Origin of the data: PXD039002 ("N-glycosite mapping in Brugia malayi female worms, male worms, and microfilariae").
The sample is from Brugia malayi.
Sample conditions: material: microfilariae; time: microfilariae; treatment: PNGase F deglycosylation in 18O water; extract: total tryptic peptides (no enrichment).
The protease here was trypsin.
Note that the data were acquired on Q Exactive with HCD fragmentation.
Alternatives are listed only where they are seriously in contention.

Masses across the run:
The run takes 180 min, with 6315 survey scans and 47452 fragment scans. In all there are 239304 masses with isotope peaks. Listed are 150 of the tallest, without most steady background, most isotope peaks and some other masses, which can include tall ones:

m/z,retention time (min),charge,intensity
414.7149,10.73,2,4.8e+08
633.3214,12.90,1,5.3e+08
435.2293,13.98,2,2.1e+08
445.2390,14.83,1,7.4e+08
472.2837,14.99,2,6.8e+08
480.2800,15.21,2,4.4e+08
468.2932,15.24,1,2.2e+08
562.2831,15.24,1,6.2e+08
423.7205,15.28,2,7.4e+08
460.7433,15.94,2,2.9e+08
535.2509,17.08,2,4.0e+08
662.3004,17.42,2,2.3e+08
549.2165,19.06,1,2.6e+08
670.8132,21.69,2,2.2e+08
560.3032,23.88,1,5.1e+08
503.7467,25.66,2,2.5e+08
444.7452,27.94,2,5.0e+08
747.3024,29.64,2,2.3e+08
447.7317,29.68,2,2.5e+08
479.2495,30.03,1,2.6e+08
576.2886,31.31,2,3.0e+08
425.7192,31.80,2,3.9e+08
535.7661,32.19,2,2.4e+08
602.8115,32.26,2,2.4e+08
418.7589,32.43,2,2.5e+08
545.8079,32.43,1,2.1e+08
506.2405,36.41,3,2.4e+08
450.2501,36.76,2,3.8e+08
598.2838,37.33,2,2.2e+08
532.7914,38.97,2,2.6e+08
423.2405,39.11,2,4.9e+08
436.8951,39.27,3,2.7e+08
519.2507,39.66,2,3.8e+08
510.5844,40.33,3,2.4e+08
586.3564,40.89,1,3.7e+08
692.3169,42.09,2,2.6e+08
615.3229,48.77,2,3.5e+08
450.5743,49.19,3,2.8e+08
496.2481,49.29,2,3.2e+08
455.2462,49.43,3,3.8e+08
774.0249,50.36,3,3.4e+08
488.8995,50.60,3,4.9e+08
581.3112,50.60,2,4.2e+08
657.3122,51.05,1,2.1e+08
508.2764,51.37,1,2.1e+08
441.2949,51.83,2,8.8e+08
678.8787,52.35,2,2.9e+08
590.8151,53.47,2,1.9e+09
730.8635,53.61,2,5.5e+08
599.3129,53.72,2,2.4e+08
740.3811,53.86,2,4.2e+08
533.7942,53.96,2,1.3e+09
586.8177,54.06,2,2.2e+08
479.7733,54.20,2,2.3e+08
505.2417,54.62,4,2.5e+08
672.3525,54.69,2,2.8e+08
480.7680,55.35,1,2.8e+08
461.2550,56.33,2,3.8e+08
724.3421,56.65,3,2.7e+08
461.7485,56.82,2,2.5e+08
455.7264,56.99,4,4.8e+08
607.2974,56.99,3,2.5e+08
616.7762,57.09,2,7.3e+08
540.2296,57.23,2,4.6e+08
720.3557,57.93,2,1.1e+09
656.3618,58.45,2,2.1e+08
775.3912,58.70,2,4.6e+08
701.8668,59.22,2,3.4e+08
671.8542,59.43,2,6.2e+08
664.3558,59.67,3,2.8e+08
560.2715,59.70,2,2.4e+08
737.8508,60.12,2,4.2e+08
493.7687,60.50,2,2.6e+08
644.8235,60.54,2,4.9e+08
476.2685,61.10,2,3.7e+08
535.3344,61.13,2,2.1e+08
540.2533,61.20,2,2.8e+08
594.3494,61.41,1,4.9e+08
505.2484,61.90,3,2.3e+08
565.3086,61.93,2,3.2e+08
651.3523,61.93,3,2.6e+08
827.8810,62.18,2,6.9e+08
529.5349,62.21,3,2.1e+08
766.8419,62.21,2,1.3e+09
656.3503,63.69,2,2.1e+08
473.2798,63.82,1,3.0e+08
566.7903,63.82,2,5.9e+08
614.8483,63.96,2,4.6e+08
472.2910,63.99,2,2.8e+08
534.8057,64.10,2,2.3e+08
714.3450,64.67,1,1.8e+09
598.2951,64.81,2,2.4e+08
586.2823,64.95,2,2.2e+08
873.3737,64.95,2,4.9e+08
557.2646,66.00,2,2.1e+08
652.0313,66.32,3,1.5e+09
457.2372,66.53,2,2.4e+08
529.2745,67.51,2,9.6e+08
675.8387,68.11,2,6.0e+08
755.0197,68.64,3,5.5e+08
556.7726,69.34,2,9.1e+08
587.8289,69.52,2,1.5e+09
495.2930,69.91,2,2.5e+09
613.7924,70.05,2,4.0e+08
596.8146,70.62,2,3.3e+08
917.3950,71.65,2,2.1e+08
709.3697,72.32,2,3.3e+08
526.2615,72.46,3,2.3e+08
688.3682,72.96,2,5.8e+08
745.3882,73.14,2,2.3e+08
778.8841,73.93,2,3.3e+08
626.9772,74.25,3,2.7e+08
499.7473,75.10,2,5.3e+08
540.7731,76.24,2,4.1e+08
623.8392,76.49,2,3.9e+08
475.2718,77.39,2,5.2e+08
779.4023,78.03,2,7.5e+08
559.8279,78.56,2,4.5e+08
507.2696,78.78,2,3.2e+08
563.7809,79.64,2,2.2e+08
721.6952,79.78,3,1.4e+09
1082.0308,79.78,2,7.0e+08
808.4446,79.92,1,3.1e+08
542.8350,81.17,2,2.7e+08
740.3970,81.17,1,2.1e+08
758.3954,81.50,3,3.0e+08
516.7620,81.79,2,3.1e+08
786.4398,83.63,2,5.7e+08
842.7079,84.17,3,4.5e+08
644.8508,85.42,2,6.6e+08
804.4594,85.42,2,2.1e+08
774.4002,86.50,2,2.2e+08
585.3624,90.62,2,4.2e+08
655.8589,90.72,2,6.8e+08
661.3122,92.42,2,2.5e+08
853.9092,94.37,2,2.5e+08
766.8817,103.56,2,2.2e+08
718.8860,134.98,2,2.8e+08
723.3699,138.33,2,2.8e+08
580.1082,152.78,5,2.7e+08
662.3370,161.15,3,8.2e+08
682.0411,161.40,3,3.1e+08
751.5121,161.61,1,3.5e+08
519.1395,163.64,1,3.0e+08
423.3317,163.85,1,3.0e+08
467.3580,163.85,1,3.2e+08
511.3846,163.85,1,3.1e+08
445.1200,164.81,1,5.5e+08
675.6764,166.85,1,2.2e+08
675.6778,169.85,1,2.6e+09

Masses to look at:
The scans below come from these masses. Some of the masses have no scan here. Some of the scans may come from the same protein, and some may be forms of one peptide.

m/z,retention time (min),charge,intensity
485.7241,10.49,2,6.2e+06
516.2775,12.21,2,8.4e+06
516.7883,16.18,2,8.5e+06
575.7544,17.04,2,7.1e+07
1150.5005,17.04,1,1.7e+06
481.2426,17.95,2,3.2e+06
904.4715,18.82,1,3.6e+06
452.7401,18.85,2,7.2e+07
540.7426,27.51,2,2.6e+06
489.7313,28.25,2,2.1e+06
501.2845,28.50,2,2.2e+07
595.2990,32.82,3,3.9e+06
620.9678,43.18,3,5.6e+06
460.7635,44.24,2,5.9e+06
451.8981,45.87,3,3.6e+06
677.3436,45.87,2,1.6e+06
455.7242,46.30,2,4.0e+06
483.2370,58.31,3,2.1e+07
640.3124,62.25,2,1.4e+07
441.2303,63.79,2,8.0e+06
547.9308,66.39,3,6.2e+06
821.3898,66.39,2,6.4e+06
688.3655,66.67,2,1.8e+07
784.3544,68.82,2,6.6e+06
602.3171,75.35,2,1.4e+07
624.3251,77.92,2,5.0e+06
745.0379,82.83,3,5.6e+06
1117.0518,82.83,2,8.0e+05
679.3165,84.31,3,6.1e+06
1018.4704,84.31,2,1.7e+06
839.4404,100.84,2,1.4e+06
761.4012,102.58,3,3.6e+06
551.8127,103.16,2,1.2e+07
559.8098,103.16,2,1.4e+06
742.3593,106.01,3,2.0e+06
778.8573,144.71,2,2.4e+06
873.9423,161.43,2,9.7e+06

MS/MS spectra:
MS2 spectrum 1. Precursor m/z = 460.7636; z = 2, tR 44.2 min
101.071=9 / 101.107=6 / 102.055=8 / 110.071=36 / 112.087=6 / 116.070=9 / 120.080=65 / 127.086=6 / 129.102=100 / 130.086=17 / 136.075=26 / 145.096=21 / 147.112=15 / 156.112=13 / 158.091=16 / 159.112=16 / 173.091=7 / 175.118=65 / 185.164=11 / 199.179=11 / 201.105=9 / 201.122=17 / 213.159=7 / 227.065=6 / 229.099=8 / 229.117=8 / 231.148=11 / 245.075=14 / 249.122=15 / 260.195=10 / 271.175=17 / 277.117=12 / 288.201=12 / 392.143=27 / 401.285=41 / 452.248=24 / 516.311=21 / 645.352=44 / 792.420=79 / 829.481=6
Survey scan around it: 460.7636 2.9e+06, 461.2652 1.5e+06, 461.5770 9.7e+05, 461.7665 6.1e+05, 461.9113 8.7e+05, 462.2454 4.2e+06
Plausible peptides: {"KFEDILR": "99%"}
From: Oligomycin sensitivity conferral protein (bma-atp-3, A0A0J9XNU5)
Ions assigned: y6 (792.420), y1 (175.118), imm. F (120.080), y5 (645.352), y3 (401.285), internal FED (392.143), precursor-NH3++ (452.248), y4 (516.311), internal DI-CO (201.122), y2-NH3 (271.175), y1-NH3 (158.091), internal FE-CO (249.122), internal ED (245.075), internal FE (277.117), y2 (288.201), internal DI (229.117), imm. E (102.055), imm. R-NH3 (112.087), internal ED-H2O (227.065), a1 (101.107)

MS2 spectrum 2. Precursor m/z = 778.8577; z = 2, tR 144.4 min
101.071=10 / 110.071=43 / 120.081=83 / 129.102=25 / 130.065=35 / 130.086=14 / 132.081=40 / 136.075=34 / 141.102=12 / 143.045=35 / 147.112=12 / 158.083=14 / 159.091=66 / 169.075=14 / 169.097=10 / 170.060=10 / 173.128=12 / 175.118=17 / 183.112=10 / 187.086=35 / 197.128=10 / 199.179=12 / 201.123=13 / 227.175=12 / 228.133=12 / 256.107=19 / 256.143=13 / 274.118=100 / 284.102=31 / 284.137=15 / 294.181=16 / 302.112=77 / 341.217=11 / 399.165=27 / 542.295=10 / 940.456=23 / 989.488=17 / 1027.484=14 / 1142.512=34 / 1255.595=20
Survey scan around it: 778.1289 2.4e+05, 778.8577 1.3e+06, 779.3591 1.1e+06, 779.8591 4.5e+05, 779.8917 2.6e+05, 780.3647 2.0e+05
Plausible peptides: {"DWIDSPWDTFFK": "98%"}
From: 2-oxoglutarate dehydrogenase, mitochondrial (bma-ogdh-1, A0A0H5S5J7)
Ions assigned: a2 (274.118), imm. F (120.081), b2 (302.112), imm. W (159.091), y9 (1142.512), b2-H2O (284.102), internal PWD (399.165), y1-H2O (129.102), y7 (940.456), y10 (1255.595), y2 (294.181), internal PW (284.137), y1-NH3 (130.086), y8 (1027.484), internal PW-CO (256.143), y1 (147.112), y4 (542.295)

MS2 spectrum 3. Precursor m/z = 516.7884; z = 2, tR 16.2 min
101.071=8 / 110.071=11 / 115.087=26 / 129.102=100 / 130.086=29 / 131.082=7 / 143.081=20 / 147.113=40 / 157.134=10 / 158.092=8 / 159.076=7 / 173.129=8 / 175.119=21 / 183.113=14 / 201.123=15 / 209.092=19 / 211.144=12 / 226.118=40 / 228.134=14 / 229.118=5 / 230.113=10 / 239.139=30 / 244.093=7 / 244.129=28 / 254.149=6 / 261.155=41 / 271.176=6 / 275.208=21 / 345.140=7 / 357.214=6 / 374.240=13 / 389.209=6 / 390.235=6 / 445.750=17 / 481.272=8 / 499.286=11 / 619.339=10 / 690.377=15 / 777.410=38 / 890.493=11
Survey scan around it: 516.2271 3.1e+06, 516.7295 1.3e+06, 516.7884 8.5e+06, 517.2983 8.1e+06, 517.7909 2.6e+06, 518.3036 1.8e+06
Plausible peptides: {"AALSATQDKK": "99%"}
From: Linker histone H1 and H5 family protein (Bm1_04110, A8NJZ5)
Ions assigned: y1-H2O (129.102), y1 (147.113), y7 (777.410), y1-NH3 (130.086), a2 (115.087), y2 (275.208), b2 (143.081), y8++ (445.750), y6 (690.377), y8 (890.493), y5 (619.339), imm. Q (101.071), y9++ (481.272), internal TQD (345.140), y7++ (389.209), y3 (390.235)

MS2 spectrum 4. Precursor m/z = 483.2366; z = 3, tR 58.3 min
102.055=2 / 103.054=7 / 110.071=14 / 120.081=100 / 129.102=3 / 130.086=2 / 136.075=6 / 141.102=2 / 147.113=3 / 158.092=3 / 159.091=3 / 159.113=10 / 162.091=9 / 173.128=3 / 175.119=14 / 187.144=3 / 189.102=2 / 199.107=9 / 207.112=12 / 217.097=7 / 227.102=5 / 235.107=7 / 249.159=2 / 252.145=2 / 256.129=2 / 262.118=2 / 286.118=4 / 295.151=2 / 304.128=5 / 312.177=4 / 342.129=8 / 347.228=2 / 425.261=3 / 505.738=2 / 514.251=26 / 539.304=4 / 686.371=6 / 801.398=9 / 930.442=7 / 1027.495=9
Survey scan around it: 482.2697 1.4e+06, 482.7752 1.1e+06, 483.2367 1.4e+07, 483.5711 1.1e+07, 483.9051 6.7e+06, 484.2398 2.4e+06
Plausible peptides: {"FSSVPEDFNLHR": "99%"}
From: 2-oxoglutarate dehydrogenase, mitochondrial (bma-ogdh-1, A0A0H5S5J7)
Ions assigned: imm. F (120.081), y8++ (514.251), imm. H (110.071), y1 (175.119), a2 (207.112), internal PE-CO (199.107), y6 (801.398), y8 (1027.495), internal PED (342.129), y7 (930.442), b2 (235.107), b2-H2O (217.097), y5 (686.371), b3-H2O (304.128), internal PE (227.102), y4 (539.304), y2 (312.177), y3 (425.261), y1-NH3 (158.092), internal FN (262.118), y2-NH3 (295.151), imm. E (102.055), y8-NH3++ (505.738)

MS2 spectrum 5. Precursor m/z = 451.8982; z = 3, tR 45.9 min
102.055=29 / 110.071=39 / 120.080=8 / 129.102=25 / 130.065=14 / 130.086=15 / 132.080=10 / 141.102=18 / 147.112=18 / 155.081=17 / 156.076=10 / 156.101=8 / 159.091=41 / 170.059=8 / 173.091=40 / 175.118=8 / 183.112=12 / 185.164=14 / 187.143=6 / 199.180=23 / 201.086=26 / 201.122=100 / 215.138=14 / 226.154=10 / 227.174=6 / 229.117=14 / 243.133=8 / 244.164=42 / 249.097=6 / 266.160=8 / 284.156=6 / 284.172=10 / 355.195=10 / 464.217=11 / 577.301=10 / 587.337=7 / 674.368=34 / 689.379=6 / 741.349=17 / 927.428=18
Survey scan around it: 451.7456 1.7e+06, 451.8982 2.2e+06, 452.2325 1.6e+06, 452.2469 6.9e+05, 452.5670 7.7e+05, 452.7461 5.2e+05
Plausible peptides: {"AELIWAQEEHK": "99%"}
From: 2-oxoglutarate dehydrogenase, mitochondrial (bma-ogdh-1, A0A0H5S5J7)
Ions assigned: imm. W (159.091), a2 (173.091), imm. H (110.071), imm. E (102.055), b2 (201.086), y1-H2O (129.102), y7 (927.428), y1 (147.112), y6 (741.349), y1-NH3 (130.086), y7++ (464.217), y2 (284.172), y9++ (577.301), y2-H2O (266.160)

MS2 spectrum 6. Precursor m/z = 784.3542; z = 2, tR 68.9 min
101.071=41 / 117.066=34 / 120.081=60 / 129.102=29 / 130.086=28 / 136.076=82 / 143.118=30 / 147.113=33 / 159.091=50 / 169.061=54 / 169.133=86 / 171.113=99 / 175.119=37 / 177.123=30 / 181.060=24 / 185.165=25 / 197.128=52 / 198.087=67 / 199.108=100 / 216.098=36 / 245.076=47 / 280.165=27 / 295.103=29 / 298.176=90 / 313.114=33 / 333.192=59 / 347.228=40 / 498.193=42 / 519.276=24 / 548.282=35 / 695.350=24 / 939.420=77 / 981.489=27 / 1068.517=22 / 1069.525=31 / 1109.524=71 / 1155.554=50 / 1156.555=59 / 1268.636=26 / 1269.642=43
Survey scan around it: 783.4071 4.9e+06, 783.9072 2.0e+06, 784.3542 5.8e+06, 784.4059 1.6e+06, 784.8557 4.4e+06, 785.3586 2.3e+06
Plausible peptides: {"EGGSQGIDEFSQWK": "90%"}
From: Succinate semialdehyde dehydrogenase, mitochondrial, putative (Bma-alh-7, A0A4E9F9P8)
Ions assigned: y7 (939.420), y9 (1109.524), imm. F (120.081), y2 (333.192), b2-H2O (169.061), imm. W (159.091), b6-H2O (498.193), imm. Q (101.071), a3 (216.098), y4 (548.282), b4-H2O (313.114), y1 (147.113), y1-H2O (129.102), y1-NH3 (130.086), y5 (695.350)

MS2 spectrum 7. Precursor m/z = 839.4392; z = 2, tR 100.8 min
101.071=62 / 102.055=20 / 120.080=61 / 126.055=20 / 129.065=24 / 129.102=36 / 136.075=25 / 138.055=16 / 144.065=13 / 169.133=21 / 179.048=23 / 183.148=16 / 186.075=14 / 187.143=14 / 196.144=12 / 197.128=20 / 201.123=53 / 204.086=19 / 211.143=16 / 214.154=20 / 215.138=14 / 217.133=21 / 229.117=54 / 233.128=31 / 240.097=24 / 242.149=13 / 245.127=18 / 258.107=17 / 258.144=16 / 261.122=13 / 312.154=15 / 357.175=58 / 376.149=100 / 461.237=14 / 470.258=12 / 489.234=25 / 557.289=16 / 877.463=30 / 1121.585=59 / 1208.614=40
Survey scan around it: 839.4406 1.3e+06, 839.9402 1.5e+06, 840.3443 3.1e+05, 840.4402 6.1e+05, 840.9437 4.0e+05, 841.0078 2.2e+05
Plausible peptides: {"VEQISPFPYDLIEK": "90%"}
From: 2-oxoglutarate dehydrogenase, mitochondrial (bma-ogdh-1, A0A0H5S5J7)
Ions assigned: internal PYD (376.149), imm. Q (101.071), imm. F (120.080), y9 (1121.585), b3 (357.175), b2 (229.117), a2 (201.123), y10 (1208.614), y1-H2O (129.102), y7 (877.463), imm. Y (136.075), internal PYDL (489.234), imm. E (102.055), y2-H2O (258.144), b5 (557.289), b4 (470.258)

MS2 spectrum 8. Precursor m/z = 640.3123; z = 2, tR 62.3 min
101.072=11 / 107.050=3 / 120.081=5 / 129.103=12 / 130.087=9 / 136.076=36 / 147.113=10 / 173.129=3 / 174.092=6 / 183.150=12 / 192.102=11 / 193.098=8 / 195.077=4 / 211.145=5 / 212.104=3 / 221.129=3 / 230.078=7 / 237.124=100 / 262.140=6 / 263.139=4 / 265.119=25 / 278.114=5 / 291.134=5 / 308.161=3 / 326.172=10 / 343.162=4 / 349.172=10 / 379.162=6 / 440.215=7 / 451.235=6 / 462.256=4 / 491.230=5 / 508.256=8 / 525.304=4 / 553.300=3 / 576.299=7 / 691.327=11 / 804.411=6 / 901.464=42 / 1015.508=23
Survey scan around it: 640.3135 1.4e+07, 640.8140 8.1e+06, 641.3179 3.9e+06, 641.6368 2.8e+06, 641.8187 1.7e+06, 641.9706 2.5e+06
Plausible peptides: {"TYNPLDNLSDK": "99%"}
From: 2-oxoglutarate dehydrogenase, mitochondrial (bma-ogdh-1, A0A0H5S5J7)
Ions assigned: a2 (237.124), y8 (901.464), imm. Y (136.076), b2 (265.119), y9 (1015.508), y1-H2O (129.103), internal PL-CO (183.150), y6 (691.327), y1 (147.113), y3 (349.172), internal PLD (326.172), y1-NH3 (130.087), y9++ (508.256), internal NPLD (440.215), y5 (576.299), internal DN (230.078), y8++ (451.235), b3 (379.162), y7 (804.411), y2 (262.140), internal YN (278.114), internal PL (211.145), y4 (462.256), internal LDN (343.162), internal NP (212.104), internal PLDNL (553.300)

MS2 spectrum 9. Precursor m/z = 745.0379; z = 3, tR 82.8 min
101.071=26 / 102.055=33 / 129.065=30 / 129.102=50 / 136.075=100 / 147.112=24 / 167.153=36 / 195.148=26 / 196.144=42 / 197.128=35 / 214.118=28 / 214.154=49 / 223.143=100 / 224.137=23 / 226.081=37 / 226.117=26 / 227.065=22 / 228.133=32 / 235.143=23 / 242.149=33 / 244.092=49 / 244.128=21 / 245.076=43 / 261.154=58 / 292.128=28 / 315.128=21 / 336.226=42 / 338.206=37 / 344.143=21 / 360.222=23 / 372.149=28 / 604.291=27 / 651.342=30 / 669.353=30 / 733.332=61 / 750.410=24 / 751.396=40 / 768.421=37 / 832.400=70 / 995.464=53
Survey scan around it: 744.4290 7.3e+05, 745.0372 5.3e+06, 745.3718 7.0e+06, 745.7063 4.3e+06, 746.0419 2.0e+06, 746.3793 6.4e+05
Plausible peptides: {"QILAENVVNEQYVEDEVNK": "99%"}
From: 2-oxoglutarate dehydrogenase, mitochondrial (bma-ogdh-1, A0A0H5S5J7)
Ions assigned: imm. Y (136.075), y7 (832.400), y6 (733.332), y2 (261.154), y8 (995.464), y1-H2O (129.102), internal EN (244.092), a2 (214.154), internal ED (245.076), b7-NH3 (751.396), b3-NH3 (338.206), b7 (768.421), internal EN-H2O (226.081), b2 (242.149), imm. E (102.055), b6 (669.353), b6-H2O (651.342), internal NV (214.118), internal NEQ (372.149), internal QY (292.128), y5 (604.291), a1 (101.071), y1 (147.112), b7-H2O (750.410), y3 (360.222), b2-H2O (224.137), internal ED-H2O (227.065), internal AEN (315.128), internal VED (344.143), y2-NH3 (244.128)

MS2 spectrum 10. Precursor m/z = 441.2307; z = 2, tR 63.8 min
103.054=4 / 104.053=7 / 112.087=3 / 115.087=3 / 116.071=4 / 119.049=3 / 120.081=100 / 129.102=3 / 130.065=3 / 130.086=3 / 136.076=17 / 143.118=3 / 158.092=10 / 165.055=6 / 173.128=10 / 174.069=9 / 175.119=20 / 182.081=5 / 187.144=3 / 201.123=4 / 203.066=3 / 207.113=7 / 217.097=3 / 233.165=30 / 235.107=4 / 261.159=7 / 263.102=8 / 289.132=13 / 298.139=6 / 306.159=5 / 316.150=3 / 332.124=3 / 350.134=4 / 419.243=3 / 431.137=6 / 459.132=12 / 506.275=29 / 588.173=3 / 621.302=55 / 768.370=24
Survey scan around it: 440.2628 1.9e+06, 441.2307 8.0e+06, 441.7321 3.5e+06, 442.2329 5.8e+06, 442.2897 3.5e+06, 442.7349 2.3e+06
Plausible peptides: {"LFDSIMR": "99%"}
From: Oligomycin sensitivity conferral protein (bma-atp-3, A0A0J9XNU5)
Ions assigned: imm. F (120.081), y5 (621.302), a2 (233.165), y4 (506.275), y6 (768.370), y1 (175.119), y2-NH3 (289.132), internal SI-CO (173.128), y1-NH3 (158.092), internal FD (263.102), b2 (261.159), imm. M (104.053), internal DSI-H2O (298.139), y2 (306.159), internal FD-CO (235.107), internal SI (201.123), internal FDS (350.134), internal DS (203.066), internal FDS-H2O (332.124), y3 (419.243), internal DSI (316.150), imm. R-NH3 (112.087)

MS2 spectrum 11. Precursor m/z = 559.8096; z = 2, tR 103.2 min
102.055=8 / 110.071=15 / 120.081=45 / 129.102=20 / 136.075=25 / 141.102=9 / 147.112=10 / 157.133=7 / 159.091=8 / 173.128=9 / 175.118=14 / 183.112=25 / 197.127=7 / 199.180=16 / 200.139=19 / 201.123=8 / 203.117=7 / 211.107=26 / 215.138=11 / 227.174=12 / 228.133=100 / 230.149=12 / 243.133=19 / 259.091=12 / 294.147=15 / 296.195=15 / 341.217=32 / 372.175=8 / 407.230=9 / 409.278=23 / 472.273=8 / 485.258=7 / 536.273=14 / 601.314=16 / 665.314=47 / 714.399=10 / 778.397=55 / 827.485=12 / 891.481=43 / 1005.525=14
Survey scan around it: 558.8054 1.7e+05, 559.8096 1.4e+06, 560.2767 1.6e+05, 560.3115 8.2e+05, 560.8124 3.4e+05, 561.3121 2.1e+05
Plausible peptides: {"LNLLEEIM[Oxidation]K": "99%"}
From: Oligomycin sensitivity conferral protein (bma-atp-3, A0A0J9XNU5)
Ions assigned: b2 (228.133), y6 (778.397), y5 (665.314), y7 (891.481), b3 (341.217), b2-NH3 (211.107), y1-H2O (129.102), a2 (200.139), internal LE (243.133), internal LL-CO (199.180), y5-CH4SO (601.314), y2 (294.147), y4 (536.273), y8 (1005.525), y7-CH4SO (827.485), internal LL (227.174), y2-CH4SO (230.149), internal EE (259.091), internal LE-CO (215.138), y6-CH4SO (714.399), y1 (147.112), y3 (407.230), internal LEE (372.175), imm. E (102.055), y4-CH4SO (472.273), internal LLEE (485.258)

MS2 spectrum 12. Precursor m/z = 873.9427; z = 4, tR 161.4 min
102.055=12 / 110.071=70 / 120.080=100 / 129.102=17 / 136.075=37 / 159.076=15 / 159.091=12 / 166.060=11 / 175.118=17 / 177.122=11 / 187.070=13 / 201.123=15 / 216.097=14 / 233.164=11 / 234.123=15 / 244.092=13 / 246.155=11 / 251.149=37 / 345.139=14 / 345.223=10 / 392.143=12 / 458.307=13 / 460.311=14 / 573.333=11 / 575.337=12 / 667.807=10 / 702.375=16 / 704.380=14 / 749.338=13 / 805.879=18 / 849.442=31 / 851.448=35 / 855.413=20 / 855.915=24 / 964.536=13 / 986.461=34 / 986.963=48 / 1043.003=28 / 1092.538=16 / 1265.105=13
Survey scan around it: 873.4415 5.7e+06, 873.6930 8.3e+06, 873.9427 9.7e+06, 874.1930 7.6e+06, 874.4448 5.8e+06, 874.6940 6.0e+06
Plausible peptides: {"LHDNIQEEAFHYLVFDLVTGGELFEDIVAR with an M+3 precursor": "99%"}
From: Calcium/calmodulin-dependent protein kinase type II (bma-unc-43, A0A1I9GCA4)
Ions assigned: imm. F (120.080), imm. H (110.071), b16++ iso1 (986.963), b2 (251.149), imm. Y (136.075), b16++ (986.461), y7 (849.442), b17++ (1043.003), b14++ iso1 (855.915), b14++ (855.413), b13++ (805.879), y1 (175.118), b18++ (1092.538), y6 (702.375), internal TG (159.076), internal VT (201.123), internal TGG (216.097), internal TGGE (345.139), internal GE (187.070), internal GGE (244.092), b12++ (749.338), y4 (458.307), imm. E (102.055), internal FED (392.143), y2 (246.155), y5 (573.333), b11++ (667.807), y3 (345.223)

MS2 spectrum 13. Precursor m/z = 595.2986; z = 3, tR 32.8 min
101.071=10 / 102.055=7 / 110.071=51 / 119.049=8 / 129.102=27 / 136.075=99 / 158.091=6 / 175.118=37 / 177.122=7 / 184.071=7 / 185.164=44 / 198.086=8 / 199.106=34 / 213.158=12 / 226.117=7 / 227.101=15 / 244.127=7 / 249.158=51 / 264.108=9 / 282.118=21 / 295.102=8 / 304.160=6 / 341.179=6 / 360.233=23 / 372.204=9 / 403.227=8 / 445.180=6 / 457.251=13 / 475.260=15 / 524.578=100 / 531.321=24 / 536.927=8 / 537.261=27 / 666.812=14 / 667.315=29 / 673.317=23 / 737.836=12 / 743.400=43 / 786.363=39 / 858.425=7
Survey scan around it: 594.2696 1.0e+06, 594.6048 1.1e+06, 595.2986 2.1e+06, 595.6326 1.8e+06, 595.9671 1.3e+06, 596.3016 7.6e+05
Plausible peptides: {"VIPEGGSASQDPDKVER": "99%"}
From: 2-oxoglutarate dehydrogenase, mitochondrial (bma-ogdh-1, A0A0H5S5J7)
Ions assigned: y15+++ (524.578), a2 (185.164), y6 (743.400), y15++ (786.363), y1 (175.118), y9++ (537.261), y4 (531.321), y13++ (673.317), y14++ (737.836), b2 (213.158), imm. Q (101.071), y6++ (372.204), y3 (403.227), y7 (858.425), imm. E (102.055), y1-NH3 (158.091), y2 (304.160), internal PDK (341.179)

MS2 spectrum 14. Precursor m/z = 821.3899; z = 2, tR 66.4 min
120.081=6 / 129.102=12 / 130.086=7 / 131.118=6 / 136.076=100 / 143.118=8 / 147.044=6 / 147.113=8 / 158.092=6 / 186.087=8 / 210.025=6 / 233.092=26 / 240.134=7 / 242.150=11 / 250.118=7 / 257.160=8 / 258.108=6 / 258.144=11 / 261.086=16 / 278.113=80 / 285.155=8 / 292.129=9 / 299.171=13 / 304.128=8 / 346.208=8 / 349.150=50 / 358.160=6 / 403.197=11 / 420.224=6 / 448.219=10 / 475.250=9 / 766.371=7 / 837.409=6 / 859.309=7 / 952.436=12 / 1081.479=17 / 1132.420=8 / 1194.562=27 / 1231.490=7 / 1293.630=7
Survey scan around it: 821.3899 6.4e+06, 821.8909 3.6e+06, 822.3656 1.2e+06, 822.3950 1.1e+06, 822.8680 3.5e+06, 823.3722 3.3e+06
Plausible peptides: {"YNAVLEDAYQEAQK": "99%"}
From: 2-oxoglutarate dehydrogenase, mitochondrial (bma-ogdh-1, A0A0H5S5J7)
Ions assigned: imm. Y (136.076), b2 (278.113), b3 (349.150), y10 (1194.562), y9 (1081.479), b2-NH3 (261.086), y8 (952.436), y1-H2O (129.102), y2-NH3 (258.144), b4 (448.219), internal YQ (292.129), y4 (475.250), internal NA (186.087), y1 (147.113), internal NAV (285.155), y3 (346.208), y2-H2O (257.160), a2 (250.118), y11 (1293.630), y6 (766.371), y1-NH3 (130.086), internal NA-CO (158.092), a4 (420.224), y7 (837.409), internal QE (258.108), internal LED (358.160)

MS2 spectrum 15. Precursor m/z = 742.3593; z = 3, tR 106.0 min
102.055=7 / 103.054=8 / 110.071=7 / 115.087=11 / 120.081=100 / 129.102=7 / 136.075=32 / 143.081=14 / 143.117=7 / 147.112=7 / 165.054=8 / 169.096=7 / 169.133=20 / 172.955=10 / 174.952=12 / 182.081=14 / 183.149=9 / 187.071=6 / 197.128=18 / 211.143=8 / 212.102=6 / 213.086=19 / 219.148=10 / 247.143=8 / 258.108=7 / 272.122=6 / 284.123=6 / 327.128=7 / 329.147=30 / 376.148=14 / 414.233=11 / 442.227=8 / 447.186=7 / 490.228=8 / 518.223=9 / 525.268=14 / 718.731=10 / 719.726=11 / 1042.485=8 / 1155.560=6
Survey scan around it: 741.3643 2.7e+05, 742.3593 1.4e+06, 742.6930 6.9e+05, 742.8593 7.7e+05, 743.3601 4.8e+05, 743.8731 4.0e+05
Plausible peptides: {"VFVGGLPNDASSEELEEAFSK": "60%"}
From: Bm2547 (bma-rsp-6.1, A0A1I9GDD9), if the peptide is right
Ions assigned: imm. F (120.081), a2 (219.148), b2 (247.143), internal PND (327.128), y1-H2O (129.102), y1 (147.112), imm. E (102.055)

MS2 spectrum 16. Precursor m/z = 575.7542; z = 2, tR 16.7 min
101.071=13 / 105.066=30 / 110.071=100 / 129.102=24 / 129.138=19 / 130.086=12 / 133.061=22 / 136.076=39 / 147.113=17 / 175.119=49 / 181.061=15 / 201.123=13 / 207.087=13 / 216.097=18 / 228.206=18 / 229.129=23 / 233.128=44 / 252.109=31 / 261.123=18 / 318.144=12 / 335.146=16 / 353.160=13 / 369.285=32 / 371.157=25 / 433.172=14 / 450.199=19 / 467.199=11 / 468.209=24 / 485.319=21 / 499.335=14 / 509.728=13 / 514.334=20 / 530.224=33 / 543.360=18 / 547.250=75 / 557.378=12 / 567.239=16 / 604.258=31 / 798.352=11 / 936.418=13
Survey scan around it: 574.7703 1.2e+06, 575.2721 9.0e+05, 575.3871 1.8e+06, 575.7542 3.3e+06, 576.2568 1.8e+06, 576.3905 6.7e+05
Plausible peptides: {"SQHNHPPYGN": "99%"}
From: Linker histone H1 and H5 family protein (Bm1_04110, A8NJZ5)
Ions assigned: imm. H (110.071), y5 (547.250), internal PY-CO (233.128), imm. Y (136.076), y5-NH3 (530.224), internal HN (252.109), b5 (604.258), y8++ (468.209), y1 (133.061), y4 (450.199), internal PY (261.123), b2 (216.097), b3-H2O (335.146), precursor-NH3++ (567.239), y4-NH3 (433.172), b9++ (509.728), imm. Q (101.071), b3 (353.160), internal PYG (318.144), b4 (467.199)

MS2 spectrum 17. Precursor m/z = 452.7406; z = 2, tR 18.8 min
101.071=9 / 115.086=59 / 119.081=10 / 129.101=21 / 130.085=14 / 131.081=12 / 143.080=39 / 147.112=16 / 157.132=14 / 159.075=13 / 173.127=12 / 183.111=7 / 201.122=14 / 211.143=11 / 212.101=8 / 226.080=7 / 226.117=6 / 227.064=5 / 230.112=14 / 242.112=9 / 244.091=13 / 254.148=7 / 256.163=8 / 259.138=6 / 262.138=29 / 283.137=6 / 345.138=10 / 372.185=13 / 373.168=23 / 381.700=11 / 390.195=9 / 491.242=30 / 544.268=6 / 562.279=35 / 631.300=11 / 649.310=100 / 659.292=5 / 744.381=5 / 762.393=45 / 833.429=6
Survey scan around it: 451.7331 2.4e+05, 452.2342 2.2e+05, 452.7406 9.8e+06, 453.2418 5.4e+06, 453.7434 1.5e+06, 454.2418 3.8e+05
Compared with scan 3, this peptide measures about 128.10 Da lighter. Recurring here: that scan's b2 and y1. Shifted by that mass: that scan's y3 to 262.138 (y2 here), y5 to 491.242 (y4 here), y6 to 562.279 (y5 here), y7 to 649.310 (y6 here), y8 to 762.393 (y7 here).
Plausible peptides: {"AALSATQDK": "99%"}
From: Linker histone H1 and H5 family protein (Bm1_04110, A8NJZ5)
Ions assigned: y6 (649.310), a2 (115.086), y7 (762.393), b2 (143.080), y5 (562.279), y4 (491.242), y2 (262.138), y3-NH3 (373.168), y1-H2O (129.101), y1 (147.112), internal LS (201.122), y1-NH3 (130.085), internal TQ (230.112), internal SA (159.075), y3-H2O (372.185), internal QD (244.091), internal LS-CO (173.127), internal SA-CO (131.081), y7++ (381.700), y6-H2O (631.300), internal TQD (345.138), y3 (390.195), imm. Q (101.071), b3 (256.163), internal TQ-H2O (212.101), internal LS-H2O (183.111), y8 (833.429), y5-H2O (544.268), y7-H2O (744.381)

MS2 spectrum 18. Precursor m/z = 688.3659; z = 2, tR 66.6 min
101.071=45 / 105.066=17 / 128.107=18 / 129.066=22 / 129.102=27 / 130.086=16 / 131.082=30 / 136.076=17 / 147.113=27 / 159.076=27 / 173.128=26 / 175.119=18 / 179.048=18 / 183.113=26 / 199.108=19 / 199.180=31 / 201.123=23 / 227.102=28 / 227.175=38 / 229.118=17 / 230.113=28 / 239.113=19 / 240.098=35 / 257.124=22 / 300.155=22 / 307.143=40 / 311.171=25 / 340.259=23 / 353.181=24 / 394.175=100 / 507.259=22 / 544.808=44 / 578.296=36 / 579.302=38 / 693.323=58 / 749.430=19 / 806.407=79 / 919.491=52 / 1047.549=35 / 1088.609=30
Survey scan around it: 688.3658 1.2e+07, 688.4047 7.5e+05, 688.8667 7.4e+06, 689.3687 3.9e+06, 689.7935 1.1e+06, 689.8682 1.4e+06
Plausible peptides: {"VTQQLLDAISC[Carbamidomethyl]K": "99%"}
From: Calcium/calmodulin-dependent protein kinase type II (bma-unc-43, A0A1I9GCA4)
Ions assigned: y3 (394.175), y7 (806.407), y6 (693.323), y8 (919.491), imm. Q (101.071), y2 (307.143), internal LL (227.175), y10-H2O++ (579.302), y5 (578.296), y9 (1047.549), internal LL-CO (199.180), internal TQ (230.113), y1 (147.113), y1-H2O (129.102), a2 (173.128), b2-H2O (183.113), b3-H2O (311.171), b2 (201.123), y4 (507.259), internal LDA (300.155), internal QQ (257.124), internal LD (229.118), y1-NH3 (130.086)

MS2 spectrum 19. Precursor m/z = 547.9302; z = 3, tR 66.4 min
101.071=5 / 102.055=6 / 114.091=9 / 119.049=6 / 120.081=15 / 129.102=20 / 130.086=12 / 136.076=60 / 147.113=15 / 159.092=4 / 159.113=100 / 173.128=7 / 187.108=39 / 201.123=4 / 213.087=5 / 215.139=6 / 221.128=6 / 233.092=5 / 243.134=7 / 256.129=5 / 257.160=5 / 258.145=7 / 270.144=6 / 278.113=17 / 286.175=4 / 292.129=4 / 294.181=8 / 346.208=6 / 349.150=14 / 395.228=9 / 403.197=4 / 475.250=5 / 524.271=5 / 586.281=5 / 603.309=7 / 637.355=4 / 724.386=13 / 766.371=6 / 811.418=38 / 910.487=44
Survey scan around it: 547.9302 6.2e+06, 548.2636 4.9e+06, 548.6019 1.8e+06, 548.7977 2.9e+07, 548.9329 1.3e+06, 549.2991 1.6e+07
Same neutral mass as scan 14, in a different charge state and at about the same time. Shared peaks include that scan's b2, b3, y1, y3, y4 and y6.
Plausible peptides: {"YNAVLEDAYQEAQK": "99%"}
From: 2-oxoglutarate dehydrogenase, mitochondrial (bma-ogdh-1, A0A0H5S5J7)
Ions assigned: imm. Y (136.076), y1-H2O (129.102), b2 (278.113), y1 (147.113), b3 (349.150), y1-NH3 (130.086), y5 (603.309), y2-NH3 (258.145), y6 (766.371), imm. E (102.055), y3 (346.208), y4 (475.250), imm. Q (101.071), y5-NH3 (586.281), y2-H2O (257.160)
Probably mixed in: SVVSSLETFK/2 at m/z 548.80, with b2 (187.108), b3 (286.175), y2 (294.181), y3 (395.228), y4 (524.271), y5 (637.355), y6 (724.386), y7 (811.418), y8 (910.487)

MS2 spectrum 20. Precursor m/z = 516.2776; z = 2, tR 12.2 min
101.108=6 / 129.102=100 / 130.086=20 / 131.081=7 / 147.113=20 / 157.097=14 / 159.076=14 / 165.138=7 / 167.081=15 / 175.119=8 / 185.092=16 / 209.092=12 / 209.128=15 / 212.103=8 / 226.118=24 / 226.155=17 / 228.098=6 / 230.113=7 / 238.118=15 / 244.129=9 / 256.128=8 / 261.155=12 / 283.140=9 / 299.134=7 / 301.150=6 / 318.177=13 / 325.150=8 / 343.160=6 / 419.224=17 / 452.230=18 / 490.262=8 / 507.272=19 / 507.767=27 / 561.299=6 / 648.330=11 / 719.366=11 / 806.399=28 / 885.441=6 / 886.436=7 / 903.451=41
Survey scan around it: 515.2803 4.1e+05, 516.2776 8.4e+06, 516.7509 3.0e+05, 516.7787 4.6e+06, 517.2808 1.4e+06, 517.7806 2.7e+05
Plausible peptides: {"KPSASAATGNK": "99%"}
From: 2-oxoglutarate dehydrogenase, mitochondrial (bma-ogdh-1, A0A0H5S5J7)
Ions assigned: y1-H2O (129.102), y10 (903.451), y9 (806.399), precursor-NH3++ (507.767), y1-NH3 (130.086), y1 (147.113), precursor-H2O++ (507.272), y10++ (452.230), y4 (419.224), b2 (226.155), internal PS (185.092), b2-NH3 (209.128), internal PS-H2O (167.081), internal PSA-H2O (238.118), internal SA (159.076), internal PS-CO (157.097), y3 (318.177), y2 (261.155), y7 (648.330), y8 (719.366), y2-NH3 (244.129), internal ASA-H2O (212.103), y5 (490.262), internal PSA (256.128), internal SA-CO (131.081), internal ASA (230.113), b10 iso1 (886.436), a1 (101.108), y6 (561.299), internal PSAS (343.160), y3-NH3 (301.150), b10 (885.441)

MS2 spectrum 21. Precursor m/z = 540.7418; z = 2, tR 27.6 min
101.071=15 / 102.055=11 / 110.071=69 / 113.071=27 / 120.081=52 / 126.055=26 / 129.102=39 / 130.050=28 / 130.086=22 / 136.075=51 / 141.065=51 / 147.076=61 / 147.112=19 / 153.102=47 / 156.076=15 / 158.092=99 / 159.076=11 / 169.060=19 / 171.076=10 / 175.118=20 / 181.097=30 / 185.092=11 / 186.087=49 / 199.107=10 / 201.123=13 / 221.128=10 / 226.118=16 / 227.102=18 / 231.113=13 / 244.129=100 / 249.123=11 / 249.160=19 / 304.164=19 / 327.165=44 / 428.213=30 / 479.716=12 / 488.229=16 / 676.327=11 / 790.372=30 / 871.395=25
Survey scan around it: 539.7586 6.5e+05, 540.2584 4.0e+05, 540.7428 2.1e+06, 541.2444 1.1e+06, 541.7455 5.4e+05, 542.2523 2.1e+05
Plausible peptides: no confident match

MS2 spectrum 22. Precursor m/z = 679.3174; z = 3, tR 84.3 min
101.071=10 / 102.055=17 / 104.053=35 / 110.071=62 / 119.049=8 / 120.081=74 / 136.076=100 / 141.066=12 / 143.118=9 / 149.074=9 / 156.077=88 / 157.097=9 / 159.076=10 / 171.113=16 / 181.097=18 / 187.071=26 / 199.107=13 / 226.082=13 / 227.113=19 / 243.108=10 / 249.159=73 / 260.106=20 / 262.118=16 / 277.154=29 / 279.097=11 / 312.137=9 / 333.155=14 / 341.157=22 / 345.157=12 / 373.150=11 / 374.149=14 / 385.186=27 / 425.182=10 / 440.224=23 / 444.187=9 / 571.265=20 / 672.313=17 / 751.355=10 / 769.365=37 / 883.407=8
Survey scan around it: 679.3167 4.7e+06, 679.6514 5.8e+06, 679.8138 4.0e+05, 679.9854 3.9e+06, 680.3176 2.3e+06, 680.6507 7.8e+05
Plausible peptides: {"YIMQNFAVGENPTMVNAH": "99%"}
From: Linker histone H1 and H5 family protein (Bm1_04110, A8NJZ5)
Ions assigned: imm. Y (136.076), y1 (156.077), imm. F (120.081), a2 (249.159), imm. H (110.071), y7 (769.365), imm. M (104.053), b2 (277.154), y7++ (385.186), internal GE (187.071), y4 (440.224), y3 (341.157), y5 (571.265), internal MQ (260.106), y2 (227.113), internal PT-H2O (181.097), imm. E (102.055), y6 (672.313), internal NF (262.118), internal AV (171.113), internal NFA (333.155), internal MQN (374.149), internal PT (199.107), internal MVN (345.157), internal GE-CO (159.076), imm. Q (101.071), y7-H2O (751.355), internal QN (243.108), internal VG (157.097), internal AV-CO (143.118), internal NPTM (444.187), y8 (883.407)

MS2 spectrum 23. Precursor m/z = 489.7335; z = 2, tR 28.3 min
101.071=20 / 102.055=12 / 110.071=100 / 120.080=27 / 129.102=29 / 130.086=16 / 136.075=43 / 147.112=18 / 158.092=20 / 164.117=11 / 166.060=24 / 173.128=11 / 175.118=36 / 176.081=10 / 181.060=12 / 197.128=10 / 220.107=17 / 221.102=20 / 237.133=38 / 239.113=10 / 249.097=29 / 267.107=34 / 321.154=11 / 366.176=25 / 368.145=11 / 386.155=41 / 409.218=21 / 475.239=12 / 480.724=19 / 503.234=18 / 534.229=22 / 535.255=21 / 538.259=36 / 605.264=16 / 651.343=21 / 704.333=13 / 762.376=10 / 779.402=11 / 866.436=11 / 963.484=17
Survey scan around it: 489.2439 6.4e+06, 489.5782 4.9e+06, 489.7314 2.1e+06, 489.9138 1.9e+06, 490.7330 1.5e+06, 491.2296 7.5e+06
Plausible peptides: {"QDTVDC[Carbamidomethyl]LK": "90%"}
From: Calcium/calmodulin-dependent protein kinase type II (bma-unc-43, A0A1I9GCA4)
Ions assigned: y1-H2O (129.102), y4 (535.255), a1 (101.071), precursor-H2O++ (480.724), y1 (147.112), y1-NH3 (130.086)
Probably mixed in: VHEHPSQIEAYR/3 at m/z 489.24, with y1 (175.118), b2 (237.133), b3 (366.176), y3 (409.218), b4 (503.234), y4 (538.259), y5 (651.343), y6 (779.402), y7 (866.436), y8 (963.484)

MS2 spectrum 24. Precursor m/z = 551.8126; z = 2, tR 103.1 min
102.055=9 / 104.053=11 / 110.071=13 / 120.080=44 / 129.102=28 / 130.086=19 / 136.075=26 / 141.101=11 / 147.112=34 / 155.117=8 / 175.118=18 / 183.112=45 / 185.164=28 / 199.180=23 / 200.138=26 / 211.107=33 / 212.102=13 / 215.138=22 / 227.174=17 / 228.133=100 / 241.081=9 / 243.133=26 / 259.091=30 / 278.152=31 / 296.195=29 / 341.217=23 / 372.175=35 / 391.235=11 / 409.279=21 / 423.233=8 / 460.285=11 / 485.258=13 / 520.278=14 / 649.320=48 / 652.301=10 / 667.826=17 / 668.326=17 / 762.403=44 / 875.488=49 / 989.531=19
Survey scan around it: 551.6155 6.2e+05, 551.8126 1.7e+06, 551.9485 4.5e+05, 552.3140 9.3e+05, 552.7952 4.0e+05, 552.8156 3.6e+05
Against scan 11, the neutral mass is about 15.99 Da lighter. Recurring here: scan 11's b2, b3 and y1. Shifted by that mass: that scan's y2 to 278.152, y3 to 391.235, y4 to 520.278, y5 to 649.320, y6 to 762.403.
Plausible peptides: {"LNLLEEIMK": "99%"}
From: Oligomycin sensitivity conferral protein (bma-atp-3, A0A0J9XNU5)
Ions assigned: b2 (228.133), y7 (875.488), y5 (649.320), y6 (762.403), internal LEE (372.175), y1 (147.112), b2-NH3 (211.107), y2 (278.152), internal EE (259.091), y1-H2O (129.102), a2 (200.138), internal LE (243.133), internal LL-CO (199.180), b3 (341.217), internal LE-CO (215.138), y1-NH3 (130.086), y8 (989.531), internal LL (227.174), y4 (520.278), internal LLEE (485.258), imm. M (104.053), y3 (391.235), internal EE-H2O (241.081), imm. E (102.055)

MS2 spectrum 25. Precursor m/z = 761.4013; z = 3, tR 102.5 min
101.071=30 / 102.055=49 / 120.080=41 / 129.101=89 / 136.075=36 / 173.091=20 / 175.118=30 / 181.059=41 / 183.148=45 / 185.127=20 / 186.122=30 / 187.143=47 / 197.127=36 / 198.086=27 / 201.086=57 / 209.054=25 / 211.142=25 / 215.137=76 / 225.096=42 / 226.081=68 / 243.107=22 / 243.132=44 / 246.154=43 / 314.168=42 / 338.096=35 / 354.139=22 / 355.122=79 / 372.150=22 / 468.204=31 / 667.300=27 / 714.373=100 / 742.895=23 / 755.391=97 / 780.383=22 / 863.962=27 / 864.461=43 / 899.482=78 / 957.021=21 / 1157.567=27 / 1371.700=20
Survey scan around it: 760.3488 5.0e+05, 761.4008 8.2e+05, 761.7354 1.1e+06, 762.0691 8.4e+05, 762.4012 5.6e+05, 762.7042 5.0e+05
Plausible peptides: {"QNELAELITLEEGKPLEEAR": "99%"}
From: Succinate semialdehyde dehydrogenase, mitochondrial, putative (Bma-alh-7, A0A4E9F9P8)
Ions assigned: y6 (714.373), precursor-H2O+++ (755.391), b3-NH3 (355.122), y8 (899.482), internal IT (215.137), b2-NH3 (226.081), internal AE (201.086), imm. E (102.055), internal IT-CO (187.143), internal PL-CO (183.148), internal EL (243.132), y15++ iso1 (864.461), y2 (246.154), internal ELA (314.168), b2-H2O (225.096), internal IT-H2O (197.127), b4-NH3 (468.204), a1 (101.071), internal GK (186.122), y1 (175.118), b6-H2O (667.300), y15++ (863.962), y10 (1157.567), internal PL (211.142), y13++ (742.895), b2 (243.107), b3-H2O (354.139), b3 (372.150), b7-H2O (780.383), y12 (1371.700), internal LA (185.127), internal AE-CO (173.091)

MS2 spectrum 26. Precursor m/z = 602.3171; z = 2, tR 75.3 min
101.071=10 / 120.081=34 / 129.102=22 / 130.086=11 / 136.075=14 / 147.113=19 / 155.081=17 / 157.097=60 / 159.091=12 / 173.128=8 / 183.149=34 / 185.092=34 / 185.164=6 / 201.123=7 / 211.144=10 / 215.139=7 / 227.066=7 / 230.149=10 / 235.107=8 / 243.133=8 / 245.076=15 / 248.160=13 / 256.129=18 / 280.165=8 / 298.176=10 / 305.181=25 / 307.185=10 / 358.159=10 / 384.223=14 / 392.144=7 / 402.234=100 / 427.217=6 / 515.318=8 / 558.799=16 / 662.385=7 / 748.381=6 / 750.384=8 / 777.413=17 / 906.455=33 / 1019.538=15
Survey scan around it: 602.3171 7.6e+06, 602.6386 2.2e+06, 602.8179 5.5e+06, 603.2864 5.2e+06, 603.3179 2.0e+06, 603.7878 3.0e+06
Plausible peptides: {"SPIEDFLPGTK": "99%"}
From: 2-oxoglutarate dehydrogenase, mitochondrial (bma-ogdh-1, A0A0H5S5J7)
Ions assigned: y4 (402.234), a2 (157.097), b2 (185.092), internal PI-CO (183.149), imm. F (120.081), y8 (906.455), y3 (305.181), y1-H2O (129.102), y1 (147.113), internal PGT (256.129), y7 (777.413), internal PG (155.081), y10++ (558.799), y9 (1019.538), internal ED (245.076), y4-H2O (384.223), y2 (248.160), y1-NH3 (130.086), y2-H2O (230.149), internal IED (358.159), b3 (298.176), internal PI (211.144), b3-H2O (280.165), internal IE (243.133), y5 (515.318), internal EDF (392.144), y6 (662.385), internal IE-CO (215.139), internal ED-H2O (227.066), b4 (427.217)

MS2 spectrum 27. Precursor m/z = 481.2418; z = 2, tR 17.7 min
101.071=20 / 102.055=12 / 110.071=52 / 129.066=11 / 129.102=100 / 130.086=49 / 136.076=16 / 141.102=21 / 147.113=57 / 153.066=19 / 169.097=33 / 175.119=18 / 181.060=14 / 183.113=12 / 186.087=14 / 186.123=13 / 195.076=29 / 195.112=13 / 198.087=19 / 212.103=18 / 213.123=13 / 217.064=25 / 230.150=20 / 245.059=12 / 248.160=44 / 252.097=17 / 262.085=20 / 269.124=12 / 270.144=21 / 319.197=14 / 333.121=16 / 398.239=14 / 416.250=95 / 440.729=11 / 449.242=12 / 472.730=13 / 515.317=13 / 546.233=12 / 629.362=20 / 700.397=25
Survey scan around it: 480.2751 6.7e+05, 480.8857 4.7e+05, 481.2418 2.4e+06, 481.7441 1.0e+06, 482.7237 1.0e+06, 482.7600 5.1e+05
Plausible peptides: {"M[Oxidation]NANVPATK": "99%"}
From: Linker histone H1 and H5 family protein (Bm1_04110, A8NJZ5)
Ions assigned: y1-H2O (129.102), y4 (416.250), y1 (147.113), y1-NH3 (130.086), y2 (248.160), internal PA (169.097), y7 (700.397), internal PA-CO (141.102), internal PAT (270.144), y2-H2O (230.150), y6 (629.362), b2 (262.085), b2-CH4SO (198.087), b3 (333.121), y4-H2O (398.239), internal NA (186.087), y3 (319.197), precursor-NH3++ (472.730), y5 (515.317), b2-NH3 (245.059), precursor-CH4SO++ (449.242), b5 (546.233), b3-CH4SO (269.124)

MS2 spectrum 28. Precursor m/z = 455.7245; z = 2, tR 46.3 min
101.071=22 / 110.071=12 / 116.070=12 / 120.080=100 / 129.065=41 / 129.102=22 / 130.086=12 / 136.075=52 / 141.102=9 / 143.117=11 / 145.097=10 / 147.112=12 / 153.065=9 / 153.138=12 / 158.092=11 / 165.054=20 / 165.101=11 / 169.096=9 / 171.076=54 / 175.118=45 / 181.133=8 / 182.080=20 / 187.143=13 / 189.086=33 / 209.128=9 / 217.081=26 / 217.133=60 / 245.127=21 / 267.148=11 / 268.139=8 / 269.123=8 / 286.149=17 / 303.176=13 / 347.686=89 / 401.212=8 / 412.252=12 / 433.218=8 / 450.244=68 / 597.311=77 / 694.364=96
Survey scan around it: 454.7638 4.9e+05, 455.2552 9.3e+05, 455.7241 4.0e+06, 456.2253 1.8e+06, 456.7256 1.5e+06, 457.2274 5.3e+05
Plausible peptides: {"TDPFFQR": "99%"}
From: BMA-LPD-9 (bma-lpd-9, A0A0K0JKS1)
Ions assigned: imm. F (120.080), y5 (694.364), y5++ (347.686), y4 (597.311), y3 (450.244), internal PF-CO (217.133), y1 (175.118), a2 (189.086), b2 (217.081), imm. Q (101.071), internal PF (245.127), y2-NH3 (286.149), y2 (303.176), y1-NH3 (158.092), y3-NH3 (433.218)

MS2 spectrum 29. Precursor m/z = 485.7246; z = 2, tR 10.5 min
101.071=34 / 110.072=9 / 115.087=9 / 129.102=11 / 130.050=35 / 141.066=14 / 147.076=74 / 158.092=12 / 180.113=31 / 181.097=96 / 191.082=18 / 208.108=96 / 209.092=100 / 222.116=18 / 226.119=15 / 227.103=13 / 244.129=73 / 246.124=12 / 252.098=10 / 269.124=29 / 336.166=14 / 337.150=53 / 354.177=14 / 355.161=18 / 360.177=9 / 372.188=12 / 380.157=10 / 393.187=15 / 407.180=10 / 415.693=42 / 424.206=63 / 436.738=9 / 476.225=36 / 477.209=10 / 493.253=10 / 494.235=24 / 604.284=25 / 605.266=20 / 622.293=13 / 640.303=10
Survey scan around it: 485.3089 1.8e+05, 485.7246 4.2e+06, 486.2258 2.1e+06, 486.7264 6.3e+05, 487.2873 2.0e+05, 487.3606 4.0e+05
Plausible peptides: unknown

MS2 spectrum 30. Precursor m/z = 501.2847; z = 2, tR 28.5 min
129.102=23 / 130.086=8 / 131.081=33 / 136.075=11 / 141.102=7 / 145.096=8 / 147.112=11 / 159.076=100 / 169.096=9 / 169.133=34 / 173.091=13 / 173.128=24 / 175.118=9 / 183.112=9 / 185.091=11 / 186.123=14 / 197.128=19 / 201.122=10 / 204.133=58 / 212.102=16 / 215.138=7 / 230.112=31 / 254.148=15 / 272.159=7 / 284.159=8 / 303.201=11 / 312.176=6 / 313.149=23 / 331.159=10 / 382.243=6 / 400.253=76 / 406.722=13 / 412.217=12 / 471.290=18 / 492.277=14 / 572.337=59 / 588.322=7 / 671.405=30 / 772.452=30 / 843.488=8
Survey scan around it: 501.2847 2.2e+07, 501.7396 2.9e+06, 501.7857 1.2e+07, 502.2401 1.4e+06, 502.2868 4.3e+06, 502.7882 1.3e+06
Plausible peptides: {"TGATVTAPVGK": "99%"}
From: Linker histone H1 and H5 family protein (Bm1_04110, A8NJZ5)
Ions assigned: b2 (159.076), y4 (400.253), y6 (572.337), y2 (204.133), internal PV-CO (169.133), a2 (131.081), b3 (230.112), y7 (671.405), y8 (772.452), internal TV-CO (173.128), b4-H2O (313.149), y1-H2O (129.102), internal PV (197.128), y5 (471.290), b3-H2O (212.102), internal PVG (254.148), precursor-H2O++ (492.277), y2-H2O (186.123), internal AT (173.091), b5-H2O (412.217), y3 (303.201), y1 (147.112), internal TV (201.122), b4 (331.159), internal AP (169.096), internal TV-H2O (183.112), y9 (843.488), internal AT-CO (145.096), y1-NH3 (130.086), internal ATV (272.159), internal AP-CO (141.102), y4-H2O (382.243)

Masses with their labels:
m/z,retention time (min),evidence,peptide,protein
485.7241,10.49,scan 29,unassigned,-
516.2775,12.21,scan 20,KPSASAATGNK,bma-ogdh-1
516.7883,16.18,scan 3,AALSATQDKK,Linker histone H1 and H5 family protein (A8NJZ5)
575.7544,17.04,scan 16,SQHNHPPYGN,Linker histone H1 and H5 family protein (A8NJZ5)
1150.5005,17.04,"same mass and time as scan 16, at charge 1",SQHNHPPYGN,Linker histone H1 and H5 family protein (A8NJZ5)
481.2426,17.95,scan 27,M[Oxidation]NANVPATK,Linker histone H1 and H5 family protein (A8NJZ5)
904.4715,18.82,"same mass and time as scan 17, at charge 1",AALSATQDK,Linker histone H1 and H5 family protein (A8NJZ5)
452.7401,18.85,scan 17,AALSATQDK,Linker histone H1 and H5 family protein (A8NJZ5)
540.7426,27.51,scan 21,unassigned,-
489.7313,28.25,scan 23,QDTVDC[Carbamidomethyl]LK,bma-unc-43
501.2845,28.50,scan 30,TGATVTAPVGK,Linker histone H1 and H5 family protein (A8NJZ5)
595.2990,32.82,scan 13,VIPEGGSASQDPDKVER,bma-ogdh-1
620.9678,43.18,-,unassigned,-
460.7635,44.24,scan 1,KFEDILR,bma-atp-3
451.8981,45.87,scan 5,AELIWAQEEHK,bma-ogdh-1
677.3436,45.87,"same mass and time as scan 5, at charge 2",AELIWAQEEHK,bma-ogdh-1
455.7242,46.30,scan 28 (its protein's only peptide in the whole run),TDPFFQR,bma-lpd-9 (rests on one peptide)
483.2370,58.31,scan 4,FSSVPEDFNLHR,bma-ogdh-1
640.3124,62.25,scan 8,TYNPLDNLSDK,bma-ogdh-1
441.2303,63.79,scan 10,LFDSIMR,bma-atp-3
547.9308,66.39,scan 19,YNAVLEDAYQEAQK,bma-ogdh-1
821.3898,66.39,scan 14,YNAVLEDAYQEAQK,bma-ogdh-1
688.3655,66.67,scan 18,VTQQLLDAISC[Carbamidomethyl]K,bma-unc-43
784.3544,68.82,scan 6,EGGSQGIDEFSQWK,Bma-alh-7
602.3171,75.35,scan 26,SPIEDFLPGTK,bma-ogdh-1
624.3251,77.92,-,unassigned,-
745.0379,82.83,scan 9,QILAENVVNEQYVEDEVNK,bma-ogdh-1
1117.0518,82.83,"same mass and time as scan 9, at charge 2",QILAENVVNEQYVEDEVNK,bma-ogdh-1
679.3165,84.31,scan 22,YIMQNFAVGENPTMVNAH,Linker histone H1 and H5 family protein (A8NJZ5)
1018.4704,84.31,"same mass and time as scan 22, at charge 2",YIMQNFAVGENPTMVNAH,Linker histone H1 and H5 family protein (A8NJZ5)
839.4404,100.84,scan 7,VEQISPFPYDLIEK,bma-ogdh-1
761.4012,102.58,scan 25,QNELAELITLEEGKPLEEAR,Bma-alh-7
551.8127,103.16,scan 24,LNLLEEIMK,bma-atp-3
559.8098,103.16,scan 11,LNLLEEIM[Oxidation]K,bma-atp-3
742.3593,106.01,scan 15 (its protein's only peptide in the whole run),VFVGGLPNDASSEELEEAFSK (uncertain),"bma-rsp-6.1, if the peptide is right (rests on one peptide)"
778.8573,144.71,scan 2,DWIDSPWDTFFK,bma-ogdh-1
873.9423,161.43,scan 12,LHDNIQEEAFHYLVFDLVTGGELFEDIVAR with an M+3 precursor,bma-unc-43

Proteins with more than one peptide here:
- Scans 1, 10, 11 and 24: 3 peptides of Oligomycin sensitivity conferral protein (bma-atp-3, A0A0J9XNU5). These scans cover residues 114-129 and 200-206 of its 209 residues.
- Scans 2, 4, 5, 7, 8, 9, 13, 14, 19, 20 and 26: 10 peptides of 2-oxoglutarate dehydrogenase, mitochondrial (bma-ogdh-1, A0A0H5S5J7). These scans cover residues 546-578, 586-597, 621-632, 698-708, 871-881, 885-901, 931-944, 952-962 and 991-1001 of its 1029 residues.
- Scans 3, 16, 17, 22, 27 and 30: 6 peptides of Linker histone H1 and H5 family protein (Bm1_04110, A8NJZ5). These scans cover residues 27-37, 46-54, 62-71, 75-84 and 94-111 of its 243 residues.
- Scans 6 and 25: 2 peptides of Succinate semialdehyde dehydrogenase, mitochondrial, putative (Bma-alh-7, A0A4E9F9P8). These scans cover residues 109-128 and 487-500 of its 506 residues.
- Scans 12, 18 and 23: 3 peptides of Calcium/calmodulin-dependent protein kinase type II (bma-unc-43, A0A1I9GCA4). These scans cover residues 84-113, 293-300 and 400-411 of its 531 residues.